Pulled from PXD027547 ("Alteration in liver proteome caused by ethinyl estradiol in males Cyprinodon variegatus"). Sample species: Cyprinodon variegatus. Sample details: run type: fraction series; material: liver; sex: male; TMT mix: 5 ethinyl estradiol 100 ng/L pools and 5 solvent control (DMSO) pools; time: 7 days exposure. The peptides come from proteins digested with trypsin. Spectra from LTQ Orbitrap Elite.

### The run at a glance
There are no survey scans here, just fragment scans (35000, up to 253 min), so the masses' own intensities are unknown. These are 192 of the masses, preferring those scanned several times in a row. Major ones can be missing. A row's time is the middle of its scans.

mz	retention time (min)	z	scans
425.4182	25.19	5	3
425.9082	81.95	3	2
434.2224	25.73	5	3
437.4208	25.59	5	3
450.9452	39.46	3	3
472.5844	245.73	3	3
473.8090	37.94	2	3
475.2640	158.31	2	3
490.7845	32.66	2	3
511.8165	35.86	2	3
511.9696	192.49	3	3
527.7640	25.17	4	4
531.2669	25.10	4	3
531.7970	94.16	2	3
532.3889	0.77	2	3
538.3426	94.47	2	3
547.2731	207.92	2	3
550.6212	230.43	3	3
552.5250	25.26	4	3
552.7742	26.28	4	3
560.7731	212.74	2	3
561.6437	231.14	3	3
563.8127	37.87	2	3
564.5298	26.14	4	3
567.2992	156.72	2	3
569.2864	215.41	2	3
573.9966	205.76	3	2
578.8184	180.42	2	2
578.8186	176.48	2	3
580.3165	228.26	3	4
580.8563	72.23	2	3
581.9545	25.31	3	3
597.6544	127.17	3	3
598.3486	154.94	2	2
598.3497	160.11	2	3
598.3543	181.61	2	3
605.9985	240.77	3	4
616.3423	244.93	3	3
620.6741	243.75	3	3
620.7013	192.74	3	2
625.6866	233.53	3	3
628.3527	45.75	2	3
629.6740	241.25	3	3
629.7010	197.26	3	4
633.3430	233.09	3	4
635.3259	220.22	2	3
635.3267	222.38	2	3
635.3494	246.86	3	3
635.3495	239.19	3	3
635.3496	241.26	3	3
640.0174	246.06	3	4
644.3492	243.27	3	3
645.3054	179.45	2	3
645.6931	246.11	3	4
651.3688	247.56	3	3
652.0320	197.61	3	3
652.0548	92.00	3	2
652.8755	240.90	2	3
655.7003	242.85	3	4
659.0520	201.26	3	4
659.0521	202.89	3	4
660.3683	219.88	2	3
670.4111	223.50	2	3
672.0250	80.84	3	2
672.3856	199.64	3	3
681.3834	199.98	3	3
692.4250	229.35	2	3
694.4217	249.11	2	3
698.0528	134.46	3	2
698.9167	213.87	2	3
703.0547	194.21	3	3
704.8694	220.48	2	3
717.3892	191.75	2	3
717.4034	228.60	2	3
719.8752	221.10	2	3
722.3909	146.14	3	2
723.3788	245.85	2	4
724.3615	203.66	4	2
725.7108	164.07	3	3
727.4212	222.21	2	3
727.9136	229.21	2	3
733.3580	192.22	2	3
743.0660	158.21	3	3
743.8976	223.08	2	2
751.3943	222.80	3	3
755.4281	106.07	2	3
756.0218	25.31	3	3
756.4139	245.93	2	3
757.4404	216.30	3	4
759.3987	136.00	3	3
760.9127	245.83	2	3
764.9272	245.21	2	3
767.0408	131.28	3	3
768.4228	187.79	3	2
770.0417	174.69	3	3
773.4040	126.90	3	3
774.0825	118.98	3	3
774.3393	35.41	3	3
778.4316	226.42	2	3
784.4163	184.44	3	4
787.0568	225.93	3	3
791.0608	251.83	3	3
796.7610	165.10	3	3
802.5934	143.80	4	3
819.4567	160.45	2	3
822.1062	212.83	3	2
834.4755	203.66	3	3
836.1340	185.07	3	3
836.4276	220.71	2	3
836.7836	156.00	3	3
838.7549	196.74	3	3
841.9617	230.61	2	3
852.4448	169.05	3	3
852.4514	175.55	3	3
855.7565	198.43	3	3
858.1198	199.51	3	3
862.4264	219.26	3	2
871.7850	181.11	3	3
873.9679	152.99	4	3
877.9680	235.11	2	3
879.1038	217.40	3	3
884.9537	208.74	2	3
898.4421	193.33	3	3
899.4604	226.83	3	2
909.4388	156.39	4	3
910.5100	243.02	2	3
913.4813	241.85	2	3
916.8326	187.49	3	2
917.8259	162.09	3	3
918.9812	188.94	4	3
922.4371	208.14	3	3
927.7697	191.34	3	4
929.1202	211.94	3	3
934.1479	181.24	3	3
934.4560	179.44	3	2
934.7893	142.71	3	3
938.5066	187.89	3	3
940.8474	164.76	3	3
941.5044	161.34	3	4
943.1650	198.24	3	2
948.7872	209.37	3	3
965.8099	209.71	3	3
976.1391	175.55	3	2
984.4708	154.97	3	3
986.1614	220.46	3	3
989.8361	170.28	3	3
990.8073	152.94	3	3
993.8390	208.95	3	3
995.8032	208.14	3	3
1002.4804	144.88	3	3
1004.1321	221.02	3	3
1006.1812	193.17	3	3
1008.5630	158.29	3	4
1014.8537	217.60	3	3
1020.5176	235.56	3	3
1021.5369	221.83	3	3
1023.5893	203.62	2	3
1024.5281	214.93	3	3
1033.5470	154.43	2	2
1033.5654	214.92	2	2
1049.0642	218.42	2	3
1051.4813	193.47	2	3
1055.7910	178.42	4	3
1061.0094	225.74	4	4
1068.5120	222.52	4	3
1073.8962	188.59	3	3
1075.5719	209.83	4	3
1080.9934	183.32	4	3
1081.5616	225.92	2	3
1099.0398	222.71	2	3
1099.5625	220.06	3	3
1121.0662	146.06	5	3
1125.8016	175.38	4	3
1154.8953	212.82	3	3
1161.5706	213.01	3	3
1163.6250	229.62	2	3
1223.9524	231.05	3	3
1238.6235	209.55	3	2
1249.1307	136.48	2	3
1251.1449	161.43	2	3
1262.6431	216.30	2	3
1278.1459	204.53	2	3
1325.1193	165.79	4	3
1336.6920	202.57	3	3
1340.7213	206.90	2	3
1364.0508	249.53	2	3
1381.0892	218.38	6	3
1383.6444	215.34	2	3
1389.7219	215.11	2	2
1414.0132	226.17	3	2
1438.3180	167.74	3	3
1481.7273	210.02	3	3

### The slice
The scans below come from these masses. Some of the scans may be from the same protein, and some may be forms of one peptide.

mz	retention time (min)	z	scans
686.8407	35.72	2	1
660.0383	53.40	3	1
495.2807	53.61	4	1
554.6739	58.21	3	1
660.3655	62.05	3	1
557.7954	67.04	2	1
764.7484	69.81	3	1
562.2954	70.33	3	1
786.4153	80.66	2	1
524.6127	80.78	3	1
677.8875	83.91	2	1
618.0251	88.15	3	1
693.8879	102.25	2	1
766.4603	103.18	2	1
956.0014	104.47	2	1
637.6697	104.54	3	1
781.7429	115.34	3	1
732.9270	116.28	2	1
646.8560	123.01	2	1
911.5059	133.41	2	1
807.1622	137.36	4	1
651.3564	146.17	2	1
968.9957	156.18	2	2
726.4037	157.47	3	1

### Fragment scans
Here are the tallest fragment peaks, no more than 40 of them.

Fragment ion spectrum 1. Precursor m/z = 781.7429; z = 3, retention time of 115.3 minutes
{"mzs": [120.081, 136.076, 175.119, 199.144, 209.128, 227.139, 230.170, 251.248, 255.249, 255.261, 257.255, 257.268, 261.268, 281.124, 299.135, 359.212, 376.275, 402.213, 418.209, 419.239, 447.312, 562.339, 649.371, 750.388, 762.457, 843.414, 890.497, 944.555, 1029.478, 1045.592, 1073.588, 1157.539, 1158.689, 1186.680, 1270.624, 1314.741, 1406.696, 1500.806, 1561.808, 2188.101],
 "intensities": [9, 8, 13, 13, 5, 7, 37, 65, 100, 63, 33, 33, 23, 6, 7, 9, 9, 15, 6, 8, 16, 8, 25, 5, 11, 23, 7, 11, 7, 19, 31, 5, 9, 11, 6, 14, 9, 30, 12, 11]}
Annotated peaks:
120.081: F immonium
136.076: Y immonium
175.119: y1
230.170: cleaved tag
402.213: y3-NH3
419.239: y3
843.414: y6
944.555: b5
1029.478: y8
1157.539: y9
1158.689: a7
1186.680: b7
1270.624: y10
1314.741: b8
1500.806: b10
Candidate peptides:
  [+229.1629]-GGK[+229.1629]NEEIQADFNYPFR - 90%

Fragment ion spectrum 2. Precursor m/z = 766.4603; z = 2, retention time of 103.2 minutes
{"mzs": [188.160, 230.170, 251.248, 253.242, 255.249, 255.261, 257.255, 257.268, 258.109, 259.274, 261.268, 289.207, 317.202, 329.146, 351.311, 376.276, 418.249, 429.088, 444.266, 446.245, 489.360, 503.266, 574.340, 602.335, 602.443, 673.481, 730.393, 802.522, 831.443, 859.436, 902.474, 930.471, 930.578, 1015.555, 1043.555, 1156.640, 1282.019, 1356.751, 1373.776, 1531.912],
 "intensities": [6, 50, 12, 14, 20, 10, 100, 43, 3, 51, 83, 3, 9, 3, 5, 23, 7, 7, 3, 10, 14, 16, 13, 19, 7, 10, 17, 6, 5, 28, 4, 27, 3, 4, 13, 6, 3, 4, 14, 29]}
Annotated peaks:
230.170: cleaved tag
289.207: a1
317.202: b1
329.146: internal QEA
376.276: y1
418.249: a2
446.245: b2
489.360: y2
503.266: b3
574.340: a4
602.335: b4
602.443: y3
673.481: y4
730.393: b5
802.522: y5
831.443: a6
859.436: b6
902.474: a7
930.471: b7
930.578: y6
1015.555: a8
1043.555: b8
1156.640: b9
1531.912: precursor
Candidate peptides:
  [+229.1629]-SEGVQEALLK[+229.1629] - 99%

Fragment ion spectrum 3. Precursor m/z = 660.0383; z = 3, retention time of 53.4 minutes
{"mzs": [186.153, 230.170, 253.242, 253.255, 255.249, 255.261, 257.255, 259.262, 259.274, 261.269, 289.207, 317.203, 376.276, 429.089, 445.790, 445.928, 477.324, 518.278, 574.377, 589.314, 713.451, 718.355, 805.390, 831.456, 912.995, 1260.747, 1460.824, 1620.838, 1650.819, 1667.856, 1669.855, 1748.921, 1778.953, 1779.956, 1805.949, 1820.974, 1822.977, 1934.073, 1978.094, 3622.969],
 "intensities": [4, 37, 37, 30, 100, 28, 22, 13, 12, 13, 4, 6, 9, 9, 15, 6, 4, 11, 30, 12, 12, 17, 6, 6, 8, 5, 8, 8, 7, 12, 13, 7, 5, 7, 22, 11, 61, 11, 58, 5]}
Annotated peaks:
230.170: cleaved tag
289.207: a1
317.203: b1
376.276: y1
477.324: y2
518.278: b3
574.377: y3
589.314: b4
713.451: y4-NH3
718.355: b5
805.390: b6
831.456: y13²⁺
1260.747: y9
1460.824: y11
1978.094: precursor
Candidate peptides:
  [+229.1629]-SSNAESTQTIRPTK[+229.1629] - 99%

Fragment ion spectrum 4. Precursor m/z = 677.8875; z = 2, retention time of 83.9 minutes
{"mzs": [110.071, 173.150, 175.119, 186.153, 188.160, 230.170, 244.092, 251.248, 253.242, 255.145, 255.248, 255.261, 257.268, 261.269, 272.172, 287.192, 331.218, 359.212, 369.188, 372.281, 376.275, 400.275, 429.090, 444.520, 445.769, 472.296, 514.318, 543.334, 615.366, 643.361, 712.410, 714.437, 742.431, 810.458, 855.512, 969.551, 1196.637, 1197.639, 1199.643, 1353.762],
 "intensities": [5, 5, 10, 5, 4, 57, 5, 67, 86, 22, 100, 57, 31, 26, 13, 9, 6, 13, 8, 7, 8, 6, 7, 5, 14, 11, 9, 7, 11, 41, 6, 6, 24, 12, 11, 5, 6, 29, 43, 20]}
Annotated peaks:
175.119: y1
230.170: cleaved tag
255.145: y2-NH3
272.172: y2
287.192: b1
369.188: y3-NH3
372.281: a2
400.275: b2
514.318: b3
615.366: a4
643.361: b4
712.410: y6
714.437: a5
742.431: b5
855.512: b6
969.551: b7
Candidate peptides:
  [+229.1629]-GLNEVINNPR - 99%

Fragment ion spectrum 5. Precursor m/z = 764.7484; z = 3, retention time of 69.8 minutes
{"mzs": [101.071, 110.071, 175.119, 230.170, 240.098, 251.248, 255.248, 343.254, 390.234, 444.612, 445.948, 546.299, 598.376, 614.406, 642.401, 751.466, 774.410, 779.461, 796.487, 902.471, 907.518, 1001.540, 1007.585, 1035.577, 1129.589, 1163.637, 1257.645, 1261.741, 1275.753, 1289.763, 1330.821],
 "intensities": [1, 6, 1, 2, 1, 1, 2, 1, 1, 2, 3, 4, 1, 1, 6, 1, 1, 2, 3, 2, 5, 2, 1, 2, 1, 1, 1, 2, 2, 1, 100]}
Annotated peaks:
101.071: Q immonium
110.071: H immonium
175.119: y1
230.170: cleaved tag
343.254: b1
390.234: b5²⁺
546.299: y5
614.406: a4
642.401: b4
751.466: a5
774.410: y7
779.461: b5
902.471: y8
907.518: b6
1001.540: y9
1007.585: a7
1035.577: b7
1129.589: y10
1163.637: b8
1257.645: y11
Candidate peptides:
  [+229.1629]-ITPTHQQQQVQLDAQTAR - 99%

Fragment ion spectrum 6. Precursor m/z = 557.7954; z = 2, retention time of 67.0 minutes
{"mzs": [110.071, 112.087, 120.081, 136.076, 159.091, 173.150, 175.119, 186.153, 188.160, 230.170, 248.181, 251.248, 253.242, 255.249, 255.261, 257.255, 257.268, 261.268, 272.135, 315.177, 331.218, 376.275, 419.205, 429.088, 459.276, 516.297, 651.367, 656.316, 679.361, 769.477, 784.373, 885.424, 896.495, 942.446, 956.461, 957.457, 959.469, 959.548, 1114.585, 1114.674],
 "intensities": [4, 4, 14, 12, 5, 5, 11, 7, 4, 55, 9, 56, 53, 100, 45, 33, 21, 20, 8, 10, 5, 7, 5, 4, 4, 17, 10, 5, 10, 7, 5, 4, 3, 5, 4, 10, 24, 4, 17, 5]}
Annotated peaks:
112.087: R-NH3 immonium
120.081: F immonium
136.076: Y immonium
175.119: y1
230.170: cleaved tag
272.135: y3-NH3
331.218: b1
419.205: y4-NH3
459.276: b2
516.297: b3
651.367: a4
656.316: y6
679.361: b4
784.373: y7
1114.585: precursor
Candidate peptides:
  [+229.1629]-TQGYFGGR - 90%

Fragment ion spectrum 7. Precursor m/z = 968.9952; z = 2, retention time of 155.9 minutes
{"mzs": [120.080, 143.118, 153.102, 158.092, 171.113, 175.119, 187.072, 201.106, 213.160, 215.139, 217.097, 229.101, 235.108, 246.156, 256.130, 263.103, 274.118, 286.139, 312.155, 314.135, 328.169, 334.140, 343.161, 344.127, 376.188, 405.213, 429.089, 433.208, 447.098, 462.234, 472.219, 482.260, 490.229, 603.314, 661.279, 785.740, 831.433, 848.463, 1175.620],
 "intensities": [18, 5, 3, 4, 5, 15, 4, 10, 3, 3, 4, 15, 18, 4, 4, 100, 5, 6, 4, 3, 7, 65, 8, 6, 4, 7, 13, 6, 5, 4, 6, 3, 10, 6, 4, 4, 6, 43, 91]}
Annotated peaks:
120.080: F immonium
143.118: internal AV-CO
158.092: y1-NH3
171.113: internal AV
175.119: y1
187.072: internal DA
201.106: internal PM-CO
213.160: internal VL
215.139: internal LT
229.101: internal PM
235.108: a2
246.156: y2
256.130: internal PTG
263.103: b2
286.139: internal DAV
314.135: internal TDP
328.169: internal PMV
334.140: b3
343.161: internal PTGS
344.127: internal DPM
405.213: a4
433.208: b4
490.229: internal PTGSF
603.314: internal PTGSFI
831.433: y8-NH3
848.463: y8
1175.620: y11
Candidate peptides:
  FDAVLTDPMVPTGSFIAR - 90%

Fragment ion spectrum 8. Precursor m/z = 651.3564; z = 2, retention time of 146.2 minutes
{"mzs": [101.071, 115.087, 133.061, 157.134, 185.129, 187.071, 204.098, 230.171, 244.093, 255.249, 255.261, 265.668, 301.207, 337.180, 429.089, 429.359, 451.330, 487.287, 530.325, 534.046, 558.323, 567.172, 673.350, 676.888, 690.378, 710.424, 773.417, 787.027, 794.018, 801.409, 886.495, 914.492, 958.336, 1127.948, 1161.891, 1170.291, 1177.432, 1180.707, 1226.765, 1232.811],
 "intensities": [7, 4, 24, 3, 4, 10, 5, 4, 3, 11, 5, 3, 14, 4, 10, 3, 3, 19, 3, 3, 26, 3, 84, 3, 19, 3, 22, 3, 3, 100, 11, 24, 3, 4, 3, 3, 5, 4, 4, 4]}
Annotated peaks:
101.071: Q immonium
133.061: y1
157.134: internal IA-CO
185.129: internal IA
187.071: y2-NH3
204.098: y2
230.171: cleaved tag
244.093: internal DQ
301.207: b1
487.287: b2
530.325: a3
558.323: b3
673.350: b4
773.417: a5
801.409: b5
886.495: a6
914.492: b6
Candidate peptides:
  [+229.1629]-AWADQIIAAN - 99%

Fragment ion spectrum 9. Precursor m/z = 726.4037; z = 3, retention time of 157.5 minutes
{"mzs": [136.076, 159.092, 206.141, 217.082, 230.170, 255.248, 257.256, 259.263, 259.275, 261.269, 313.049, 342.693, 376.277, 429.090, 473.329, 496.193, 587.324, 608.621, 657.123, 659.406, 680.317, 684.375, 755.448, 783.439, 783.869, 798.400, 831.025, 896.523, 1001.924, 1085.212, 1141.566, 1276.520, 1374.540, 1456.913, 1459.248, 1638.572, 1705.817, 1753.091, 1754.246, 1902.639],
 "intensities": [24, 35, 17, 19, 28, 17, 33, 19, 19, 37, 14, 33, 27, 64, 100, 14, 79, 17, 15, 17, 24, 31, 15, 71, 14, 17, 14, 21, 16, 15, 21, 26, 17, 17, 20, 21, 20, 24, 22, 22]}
Annotated peaks:
136.076: Y immonium
159.092: W immonium
230.170: cleaved tag
376.277: y1
473.329: y2
587.324: b3
659.406: y3
684.375: b4
755.448: a5
783.439: b5
896.523: b6
Candidate peptides:
  [+229.1629]-LEDPVISEYSGVWPK[+229.1629] - 99%

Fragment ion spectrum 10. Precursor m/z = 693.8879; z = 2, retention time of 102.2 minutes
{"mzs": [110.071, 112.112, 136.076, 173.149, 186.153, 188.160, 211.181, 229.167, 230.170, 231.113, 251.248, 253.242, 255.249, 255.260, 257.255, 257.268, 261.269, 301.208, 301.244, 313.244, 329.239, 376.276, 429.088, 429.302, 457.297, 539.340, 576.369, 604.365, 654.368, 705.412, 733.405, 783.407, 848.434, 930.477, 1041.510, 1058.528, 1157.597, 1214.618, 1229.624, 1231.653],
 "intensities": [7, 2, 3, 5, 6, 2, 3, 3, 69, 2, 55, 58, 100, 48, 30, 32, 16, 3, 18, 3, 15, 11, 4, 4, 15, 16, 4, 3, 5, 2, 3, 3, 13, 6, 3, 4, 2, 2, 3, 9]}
Annotated peaks:
136.076: Y immonium
230.170: cleaved tag
301.244: a1
329.239: b1
376.276: y1
429.302: a2
457.297: b2
539.340: y2
576.369: a3
604.365: b3
654.368: y3
705.412: a4
733.405: b4
783.407: y4
848.434: b5
930.477: y5
1041.510: y6-NH3
1058.528: y6
Candidate peptides:
  [+229.1629]-VQFEDYK[+229.1629] - 99%

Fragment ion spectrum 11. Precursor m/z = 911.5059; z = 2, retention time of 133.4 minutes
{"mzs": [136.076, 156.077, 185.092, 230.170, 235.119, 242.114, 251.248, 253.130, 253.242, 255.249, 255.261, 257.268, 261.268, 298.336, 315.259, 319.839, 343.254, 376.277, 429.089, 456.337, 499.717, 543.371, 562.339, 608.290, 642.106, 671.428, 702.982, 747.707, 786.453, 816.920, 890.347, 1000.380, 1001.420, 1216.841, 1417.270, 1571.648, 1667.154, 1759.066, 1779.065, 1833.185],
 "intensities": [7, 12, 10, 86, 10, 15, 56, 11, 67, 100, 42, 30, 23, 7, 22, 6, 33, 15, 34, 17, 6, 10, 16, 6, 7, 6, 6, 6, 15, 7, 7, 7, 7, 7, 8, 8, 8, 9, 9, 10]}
Annotated peaks:
230.170: cleaved tag
315.259: a1
343.254: b1
376.277: y1
456.337: b2
543.371: b3
562.339: y3
671.428: b5
786.453: b6
Candidate peptides:
  [+229.1629]-LLSAGDMTEIGEK[+229.1629] - 90%

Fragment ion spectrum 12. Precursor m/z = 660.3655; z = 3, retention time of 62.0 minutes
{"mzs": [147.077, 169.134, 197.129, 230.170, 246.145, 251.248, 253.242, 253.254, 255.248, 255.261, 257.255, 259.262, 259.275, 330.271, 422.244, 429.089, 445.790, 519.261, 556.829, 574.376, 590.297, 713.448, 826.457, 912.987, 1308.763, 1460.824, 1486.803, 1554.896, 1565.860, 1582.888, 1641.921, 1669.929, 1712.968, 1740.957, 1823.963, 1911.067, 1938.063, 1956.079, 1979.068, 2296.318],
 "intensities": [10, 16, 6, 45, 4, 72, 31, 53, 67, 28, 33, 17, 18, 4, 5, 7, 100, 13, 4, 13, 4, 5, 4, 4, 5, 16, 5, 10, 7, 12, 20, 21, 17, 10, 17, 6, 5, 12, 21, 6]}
Against scan 3, this peptide measures about 0.98 Da heavier. Shared peaks include that scan's y3 and y11. Moved by the same mass: scan 3's b3 to 519.261, b4 to 590.297.
Annotated peaks:
230.170: cleaved tag
519.261: b3
574.376: y3
590.297: b4
713.448: y4-NH3
1460.824: y11
Candidate peptides:
  [+229.1629]-SSN[+0.9840]AESTQTIRPTK[+229.1629] - 55%
  none of these - 45%

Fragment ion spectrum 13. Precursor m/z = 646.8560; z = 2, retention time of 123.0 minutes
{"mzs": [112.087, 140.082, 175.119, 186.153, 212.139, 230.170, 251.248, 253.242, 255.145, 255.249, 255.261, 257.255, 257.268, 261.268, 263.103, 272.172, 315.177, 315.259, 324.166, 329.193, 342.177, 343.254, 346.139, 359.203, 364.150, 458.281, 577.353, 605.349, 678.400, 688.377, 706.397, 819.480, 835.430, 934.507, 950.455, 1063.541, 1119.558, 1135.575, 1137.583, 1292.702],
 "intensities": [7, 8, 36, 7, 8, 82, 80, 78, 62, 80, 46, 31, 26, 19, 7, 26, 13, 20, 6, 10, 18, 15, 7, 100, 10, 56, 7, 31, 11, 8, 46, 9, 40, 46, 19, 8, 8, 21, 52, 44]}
Annotated peaks:
112.087: R-NH3 immonium
175.119: y1
230.170: cleaved tag
255.145: y2-NH3
263.103: internal DF
272.172: y2
315.259: a1
342.177: y3-NH3
343.254: b1
346.139: internal DFT-H2O
359.203: y3
364.150: internal DFT
458.281: b2
577.353: a3
605.349: b3
678.400: a4
706.397: b4
819.480: b5
835.430: y7
934.507: b6
950.455: y8
1292.702: precursor
Candidate peptides:
  [+229.1629]-IDFTLDSPR - 99%

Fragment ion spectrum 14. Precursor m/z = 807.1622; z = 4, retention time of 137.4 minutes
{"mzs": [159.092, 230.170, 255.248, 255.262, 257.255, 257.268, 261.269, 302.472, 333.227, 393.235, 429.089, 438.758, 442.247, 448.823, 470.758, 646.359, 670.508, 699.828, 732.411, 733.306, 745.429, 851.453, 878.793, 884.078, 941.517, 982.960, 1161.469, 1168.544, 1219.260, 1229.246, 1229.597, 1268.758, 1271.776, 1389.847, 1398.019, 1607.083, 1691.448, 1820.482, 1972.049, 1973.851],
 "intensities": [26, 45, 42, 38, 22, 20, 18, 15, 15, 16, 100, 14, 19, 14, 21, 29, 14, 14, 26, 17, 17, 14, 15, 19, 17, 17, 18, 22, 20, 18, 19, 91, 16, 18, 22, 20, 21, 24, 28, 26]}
Annotated peaks:
159.092: W immonium
230.170: cleaved tag
448.823: b4²⁺
1168.544: y10
1229.597: b17²⁺
1268.758: b7
Candidate peptides:
  [+229.1629]-K[+229.1629]PLVQEDMWDLNEADNTTYISQR selected as M+1 - 25%
  [+229.1629]-K[+229.1629]PLVQEDMWDLN[+0.9840]EADNTTYISQR - 10%
  none of these - 65%

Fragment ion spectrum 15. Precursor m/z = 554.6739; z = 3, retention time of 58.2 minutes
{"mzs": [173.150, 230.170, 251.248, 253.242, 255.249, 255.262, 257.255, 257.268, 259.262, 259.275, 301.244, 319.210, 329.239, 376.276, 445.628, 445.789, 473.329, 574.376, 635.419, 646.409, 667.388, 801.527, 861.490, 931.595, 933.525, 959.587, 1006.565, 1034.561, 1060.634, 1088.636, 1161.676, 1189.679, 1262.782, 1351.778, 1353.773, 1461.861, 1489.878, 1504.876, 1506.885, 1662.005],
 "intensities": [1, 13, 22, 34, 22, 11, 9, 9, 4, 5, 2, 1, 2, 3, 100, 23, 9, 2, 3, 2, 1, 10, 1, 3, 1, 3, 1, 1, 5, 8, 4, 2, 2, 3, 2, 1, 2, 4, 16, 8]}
Annotated peaks:
230.170: cleaved tag
301.244: a1
329.239: b1
376.276: y1
473.329: y2
574.376: y3
667.388: y8²⁺
801.527: b3
861.490: y6
931.595: a5
959.587: b5
1060.634: a6
1088.636: b6
1189.679: b7
1662.005: precursor
Candidate peptides:
  [+229.1629]-VK[+229.1629]DSAETPK[+229.1629] - 90%

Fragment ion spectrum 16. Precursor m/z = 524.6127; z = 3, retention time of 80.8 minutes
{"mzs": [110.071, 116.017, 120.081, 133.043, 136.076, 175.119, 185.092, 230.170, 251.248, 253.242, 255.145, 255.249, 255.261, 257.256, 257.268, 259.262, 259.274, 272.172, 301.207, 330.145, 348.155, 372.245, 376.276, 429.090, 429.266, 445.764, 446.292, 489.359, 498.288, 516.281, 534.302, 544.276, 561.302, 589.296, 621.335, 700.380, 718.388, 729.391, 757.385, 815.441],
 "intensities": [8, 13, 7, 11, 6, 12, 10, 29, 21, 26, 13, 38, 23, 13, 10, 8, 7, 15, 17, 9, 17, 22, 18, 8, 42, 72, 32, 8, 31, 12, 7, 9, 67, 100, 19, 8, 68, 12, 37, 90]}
Annotated peaks:
133.043: C(cam) immonium
136.076: Y immonium
175.119: y1
185.092: internal PS
230.170: cleaved tag
255.145: y2-NH3
272.172: y2
301.207: b1
330.145: internal PSY-H2O
348.155: internal PSY
372.245: b2
429.266: b3
534.302: y4
544.276: internal PPSYV
561.302: a4
589.296: b4
621.335: y5
700.380: y6-H2O
718.388: y6
729.391: a6
757.385: b6
815.441: y7
Candidate peptides:
  [+229.1629]-AAGC[+57.0215]PAPPSYVPR - 99%

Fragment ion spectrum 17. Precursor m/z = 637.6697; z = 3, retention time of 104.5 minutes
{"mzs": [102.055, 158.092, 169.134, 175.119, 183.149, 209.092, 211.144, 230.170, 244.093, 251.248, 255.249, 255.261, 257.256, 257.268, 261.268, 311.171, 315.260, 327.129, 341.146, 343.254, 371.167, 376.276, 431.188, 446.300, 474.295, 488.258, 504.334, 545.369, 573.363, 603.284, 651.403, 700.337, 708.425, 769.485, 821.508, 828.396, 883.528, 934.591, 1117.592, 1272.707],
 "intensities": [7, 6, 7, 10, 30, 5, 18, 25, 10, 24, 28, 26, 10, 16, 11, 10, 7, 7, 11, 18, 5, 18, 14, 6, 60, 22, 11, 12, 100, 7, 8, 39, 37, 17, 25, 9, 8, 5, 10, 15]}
Annotated peaks:
102.055: E immonium
158.092: y1-NH3
175.119: y1
230.170: cleaved tag
311.171: internal PVN
315.260: a1
327.129: internal PDN
341.146: internal QPD
343.254: b1
446.300: a2
474.295: b2
488.258: y4
545.369: a3
573.363: b3
603.284: y5
700.337: y6
769.485: b5
828.396: y7
883.528: b6
Candidate peptides:
  [+229.1629]-LMVPVNAEQPDNAQR - 99%

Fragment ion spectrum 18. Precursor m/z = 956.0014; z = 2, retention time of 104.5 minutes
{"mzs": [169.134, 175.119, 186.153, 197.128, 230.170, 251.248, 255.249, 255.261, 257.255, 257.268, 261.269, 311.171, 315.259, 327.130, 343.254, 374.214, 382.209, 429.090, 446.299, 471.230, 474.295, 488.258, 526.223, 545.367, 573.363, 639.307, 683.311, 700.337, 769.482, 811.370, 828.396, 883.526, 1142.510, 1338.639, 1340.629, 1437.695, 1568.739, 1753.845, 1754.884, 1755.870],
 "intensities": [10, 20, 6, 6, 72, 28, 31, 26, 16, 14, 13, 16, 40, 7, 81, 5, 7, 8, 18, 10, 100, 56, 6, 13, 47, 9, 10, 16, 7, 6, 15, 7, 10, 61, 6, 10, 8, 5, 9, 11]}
The same neutral mass as scan 17, in a different charge state and at about the same time. Recurring here: that scan's b2, b3, b5, b6, y1, y4, y6 and y7.
Annotated peaks:
169.134: internal VP-CO
175.119: y1
197.128: internal VP
230.170: cleaved tag
311.171: internal PVN
315.259: a1
327.130: internal PDN
343.254: b1
374.214: y3
382.209: internal PVNA
446.299: a2
471.230: y4-NH3
474.295: b2
488.258: y4
526.223: internal PDNAQ
545.367: a3
573.363: b3
639.307: internal PVNAEQ
683.311: y6-NH3
700.337: y6
769.482: b5
811.370: y7-NH3
828.396: y7
883.526: b6
1142.510: y10
1338.639: y12
1437.695: y13
1568.739: y14
Candidate peptides:
  [+229.1629]-LMVPVNAEQPDNAQR - 99%

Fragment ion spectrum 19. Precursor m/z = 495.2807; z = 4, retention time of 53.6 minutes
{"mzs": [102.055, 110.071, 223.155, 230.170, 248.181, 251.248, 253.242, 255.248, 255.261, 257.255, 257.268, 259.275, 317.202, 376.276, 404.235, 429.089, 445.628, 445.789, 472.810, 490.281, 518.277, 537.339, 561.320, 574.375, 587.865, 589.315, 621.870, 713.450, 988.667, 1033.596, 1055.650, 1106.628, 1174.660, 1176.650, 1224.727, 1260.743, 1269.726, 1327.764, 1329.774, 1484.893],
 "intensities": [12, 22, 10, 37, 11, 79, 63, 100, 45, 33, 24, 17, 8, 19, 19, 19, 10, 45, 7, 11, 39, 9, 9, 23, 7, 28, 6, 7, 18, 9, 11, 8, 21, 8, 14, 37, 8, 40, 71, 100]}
Same neutral mass as scan 3, in a different charge state and at about the same time. The peaks in common include that scan's b1, b3, b4, y1, y3 and y9.
Annotated peaks:
102.055: E immonium
230.170: cleaved tag
317.202: b1
376.276: y1
404.235: b2
472.810: y6²⁺
490.281: a3
518.277: b3
561.320: a4
574.375: y3
589.315: b4
621.870: y9-H2O²⁺
713.450: y4-NH3
1055.650: y7-NH3
1260.743: y9
Candidate peptides:
  [+229.1629]-SSNAESTQTIRPTK[+229.1629] - 99%

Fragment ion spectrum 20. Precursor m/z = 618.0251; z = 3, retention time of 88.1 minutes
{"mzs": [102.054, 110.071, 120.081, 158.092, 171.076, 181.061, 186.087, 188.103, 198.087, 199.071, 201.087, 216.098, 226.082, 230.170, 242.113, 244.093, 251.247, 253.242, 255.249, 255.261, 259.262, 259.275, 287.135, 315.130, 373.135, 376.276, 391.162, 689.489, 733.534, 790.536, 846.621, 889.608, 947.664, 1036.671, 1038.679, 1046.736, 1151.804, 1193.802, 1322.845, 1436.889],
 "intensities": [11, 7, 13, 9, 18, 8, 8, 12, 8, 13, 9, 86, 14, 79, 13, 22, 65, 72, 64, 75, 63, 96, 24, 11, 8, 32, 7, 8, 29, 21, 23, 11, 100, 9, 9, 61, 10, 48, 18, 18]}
Annotated peaks:
102.054: E immonium
120.081: F immonium
158.092: internal NA-CO
186.087: internal NA
188.103: a2
198.087: b2-H2O
199.071: b2-NH3
201.087: internal AE
216.098: b2
226.082: internal EN-H2O
230.170: cleaved tag
244.093: internal EN
287.135: b3
315.130: internal NAE
373.135: internal ENE
376.276: y1
391.162: internal NEF
733.534: y2
846.621: y3
947.664: y4
1046.736: y5
1193.802: y6
1322.845: y7
1436.889: y8
Candidate peptides:
  TNAENEFVTIK[+229.1629]K[+229.1629] - 99%

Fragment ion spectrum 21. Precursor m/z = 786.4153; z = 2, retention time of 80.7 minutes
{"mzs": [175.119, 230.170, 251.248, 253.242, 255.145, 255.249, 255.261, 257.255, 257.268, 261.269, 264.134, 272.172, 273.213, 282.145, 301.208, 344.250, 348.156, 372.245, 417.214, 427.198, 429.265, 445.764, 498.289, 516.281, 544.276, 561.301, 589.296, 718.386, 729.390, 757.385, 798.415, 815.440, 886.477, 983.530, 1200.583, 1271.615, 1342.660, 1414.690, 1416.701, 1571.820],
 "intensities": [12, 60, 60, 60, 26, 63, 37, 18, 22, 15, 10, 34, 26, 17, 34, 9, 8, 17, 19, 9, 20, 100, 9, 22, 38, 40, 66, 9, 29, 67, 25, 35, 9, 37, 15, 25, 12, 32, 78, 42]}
Same neutral mass as scan 16, at another charge and at about the same time. Recurring here: that scan's b2, b3, b4, b6, y1, y2, y6 and y7.
Annotated peaks:
175.119: y1
230.170: cleaved tag
255.145: y2-NH3
264.134: internal PPS-H2O
272.172: y2
273.213: a1
282.145: internal PPS
301.208: b1
344.250: a2
348.156: internal PSY
372.245: b2
429.265: b3
544.276: internal PPSYV
561.301: a4
589.296: b4
718.386: y6
729.390: a6
757.385: b6
798.415: y7-NH3
815.440: y7
886.477: y8
983.530: y9
1200.583: y11
1271.615: y12
1571.820: precursor
Candidate peptides:
  [+229.1629]-AAGC[+57.0215]PAPPSYVPR - 99%

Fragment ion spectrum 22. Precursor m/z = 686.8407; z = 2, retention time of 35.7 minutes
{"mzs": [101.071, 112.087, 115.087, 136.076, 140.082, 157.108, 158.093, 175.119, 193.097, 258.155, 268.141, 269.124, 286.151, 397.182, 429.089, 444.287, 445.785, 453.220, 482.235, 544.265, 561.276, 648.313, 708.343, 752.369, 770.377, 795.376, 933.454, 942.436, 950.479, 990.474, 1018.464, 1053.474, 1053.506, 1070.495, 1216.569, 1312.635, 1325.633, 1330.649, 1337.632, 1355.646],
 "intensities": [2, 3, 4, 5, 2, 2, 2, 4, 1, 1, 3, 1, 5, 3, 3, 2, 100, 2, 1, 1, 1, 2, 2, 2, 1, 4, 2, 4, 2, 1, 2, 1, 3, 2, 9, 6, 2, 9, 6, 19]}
Annotated peaks:
101.071: Q immonium
112.087: R-NH3 immonium
136.076: Y immonium
157.108: y1-H2O
158.093: y1-NH3
175.119: y1
258.155: a2
268.141: b2-H2O
269.124: b2-NH3
286.151: b2
397.182: b3-NH3
482.235: y4
544.265: y9²⁺
561.276: b4
648.313: b5
708.343: y6-NH3
795.376: y7-NH3
942.436: y8-NH3
1018.464: b9-NH3
1070.495: y9-NH3
Candidate peptides:
  [+42.0106]-SRQFSSRSGYR - 99%

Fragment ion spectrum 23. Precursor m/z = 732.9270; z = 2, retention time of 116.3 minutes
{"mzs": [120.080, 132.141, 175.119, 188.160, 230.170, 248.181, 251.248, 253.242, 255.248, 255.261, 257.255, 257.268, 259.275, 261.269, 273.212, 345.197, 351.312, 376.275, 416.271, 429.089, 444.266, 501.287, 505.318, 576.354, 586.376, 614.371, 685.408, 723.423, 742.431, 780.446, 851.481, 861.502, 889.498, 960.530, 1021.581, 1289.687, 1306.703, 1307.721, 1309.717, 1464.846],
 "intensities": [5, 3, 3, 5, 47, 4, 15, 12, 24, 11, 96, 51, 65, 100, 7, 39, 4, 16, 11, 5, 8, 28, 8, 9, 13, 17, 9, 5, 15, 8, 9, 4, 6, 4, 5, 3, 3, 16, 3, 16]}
Annotated peaks:
120.080: F immonium
230.170: cleaved tag
345.197: b1
376.275: y1
416.271: a2
444.266: b2
501.287: b3
505.318: y2
576.354: y3
586.376: a4
614.371: b4
685.408: b5
723.423: y4
742.431: b6
780.446: y5
851.481: y6
861.502: a7
889.498: b7
960.530: b8
1021.581: y8
1464.846: precursor
Candidate peptides:
  [+229.1629]-DVGIAGFAEK[+229.1629] - 99%

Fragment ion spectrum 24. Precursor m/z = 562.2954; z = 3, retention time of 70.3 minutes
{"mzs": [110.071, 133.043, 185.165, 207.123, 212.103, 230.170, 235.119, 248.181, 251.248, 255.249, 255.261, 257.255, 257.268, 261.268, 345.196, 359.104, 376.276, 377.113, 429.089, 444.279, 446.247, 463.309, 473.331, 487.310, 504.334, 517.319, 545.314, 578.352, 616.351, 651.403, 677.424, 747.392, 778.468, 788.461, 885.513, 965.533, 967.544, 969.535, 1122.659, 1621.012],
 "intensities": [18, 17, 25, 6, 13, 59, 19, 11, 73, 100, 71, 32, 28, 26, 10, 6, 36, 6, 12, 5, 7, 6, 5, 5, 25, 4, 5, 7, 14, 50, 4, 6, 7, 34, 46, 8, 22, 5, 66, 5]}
Annotated peaks: no ion series assigned
Candidate peptides: unassigned

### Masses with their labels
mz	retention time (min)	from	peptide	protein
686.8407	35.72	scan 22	[+42.0106]-SRQFSSRSGYR	KRT1 of Homo sapiens (or a close relative), a contaminant
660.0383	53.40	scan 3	[+229.1629]-SSNAESTQTIRPTK[+229.1629]	chymotrypsin (A0A3Q2C965)
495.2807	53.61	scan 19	[+229.1629]-SSNAESTQTIRPTK[+229.1629]	chymotrypsin (A0A3Q2C965)
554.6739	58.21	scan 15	[+229.1629]-VK[+229.1629]DSAETPK[+229.1629]	glucuronosyltransferase (A0A3Q2GNB6)
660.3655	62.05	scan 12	[+229.1629]-SSN[+0.9840]AESTQTIRPTK[+229.1629] (uncertain)	chymotrypsin (A0A3Q2C965), if the peptide is right
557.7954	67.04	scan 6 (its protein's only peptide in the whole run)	[+229.1629]-TQGYFGGR	Succinate-semialdehyde dehydrogenase, mitochondrial (A0A3Q2E5H8) (rests on one peptide)
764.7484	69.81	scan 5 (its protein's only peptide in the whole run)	[+229.1629]-ITPTHQQQQVQLDAQTAR	Toll interacting protein (A0A3Q2G211) (rests on one peptide)
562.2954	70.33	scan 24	not assigned	-
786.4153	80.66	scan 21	[+229.1629]-AAGC[+57.0215]PAPPSYVPR	glucuronosyltransferase (A0A3Q2GNB6)
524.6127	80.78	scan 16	[+229.1629]-AAGC[+57.0215]PAPPSYVPR	glucuronosyltransferase (A0A3Q2GNB6)
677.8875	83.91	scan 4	[+229.1629]-GLNEVINNPR	glucuronosyltransferase (A0A3Q2GNB6)
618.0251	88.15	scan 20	TNAENEFVTIK[+229.1629]K[+229.1629]	KRT1 of Homo sapiens (or a close relative), a contaminant
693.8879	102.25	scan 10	[+229.1629]-VQFEDYK[+229.1629]	ATP binding cassette subfamily C member 2 (A0A3Q2CAE9)
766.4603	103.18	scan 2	[+229.1629]-SEGVQEALLK[+229.1629]	Vitellogenin 5 (A0A3Q2GA16)
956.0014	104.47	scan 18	[+229.1629]-LMVPVNAEQPDNAQR	glucuronosyltransferase (A0A3Q2GNB6)
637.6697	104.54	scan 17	[+229.1629]-LMVPVNAEQPDNAQR	glucuronosyltransferase (A0A3Q2GNB6)
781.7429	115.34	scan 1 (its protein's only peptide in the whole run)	[+229.1629]-GGK[+229.1629]NEEIQADFNYPFR	Synaptophysin-like protein 1 (A0A3Q2E4W1) (rests on one peptide)
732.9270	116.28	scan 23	[+229.1629]-DVGIAGFAEK[+229.1629]	Vitellogenin 5 (A0A3Q2GA16)
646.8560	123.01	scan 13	[+229.1629]-IDFTLDSPR	glucuronosyltransferase (A0A3Q2GNB6)
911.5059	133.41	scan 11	[+229.1629]-LLSAGDMTEIGEK[+229.1629]	ATP binding cassette subfamily C member 2 (A0A3Q2CAE9)
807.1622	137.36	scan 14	[+229.1629]-K[+229.1629]PLVQEDMWDLNEADNTTYISQR selected as M+1 (only a guess)	ATP binding cassette subfamily C member 2 (A0A3Q2CAE9), if the peptide is right
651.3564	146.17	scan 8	[+229.1629]-AWADQIIAAN	chymotrypsin (A0A3Q2C965)
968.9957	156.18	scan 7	FDAVLTDPMVPTGSFIAR	glucuronosyltransferase (A0A3Q2GNB6)
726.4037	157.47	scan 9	[+229.1629]-LEDPVISEYSGVWPK[+229.1629]	Vitellogenin 5 (A0A3Q2GA16)

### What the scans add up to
- Scans 2, 9 and 23: 3 peptides of Vitellogenin 5 (A0A3Q2GA16). These scans cover residues 65-79, 188-197 and 678-687 of its 1625 residues.
- Scans 3, 8 and 19: 2 peptides of chymotrypsin (A0A3Q2C965). These scans cover residues 92-105 and 254-263 of its 263 residues. Scan 12 may belong here too.
- Scans 4, 7, 13, 15, 16, 17, 18 and 21: 6 peptides of glucuronosyltransferase (A0A3Q2GNB6). These scans cover residues 25-33, 175-192, 213-225, 288-296, 417-431 and 454-463 of its 552 residues.
- Scans 10 and 11: 2 peptides of ATP binding cassette subfamily C member 2 (A0A3Q2CAE9). These scans cover residues 773-785 and 1322-1328 of its 1568 residues. Scan 14 may belong here too.
- Scans 20 and 22: 2 peptides of Keratin, type II cytoskeletal 1 (KRT1, P04264, Homo sapiens), a common contaminant. These scans cover residues 2-12 and 278-289 of its 644 residues.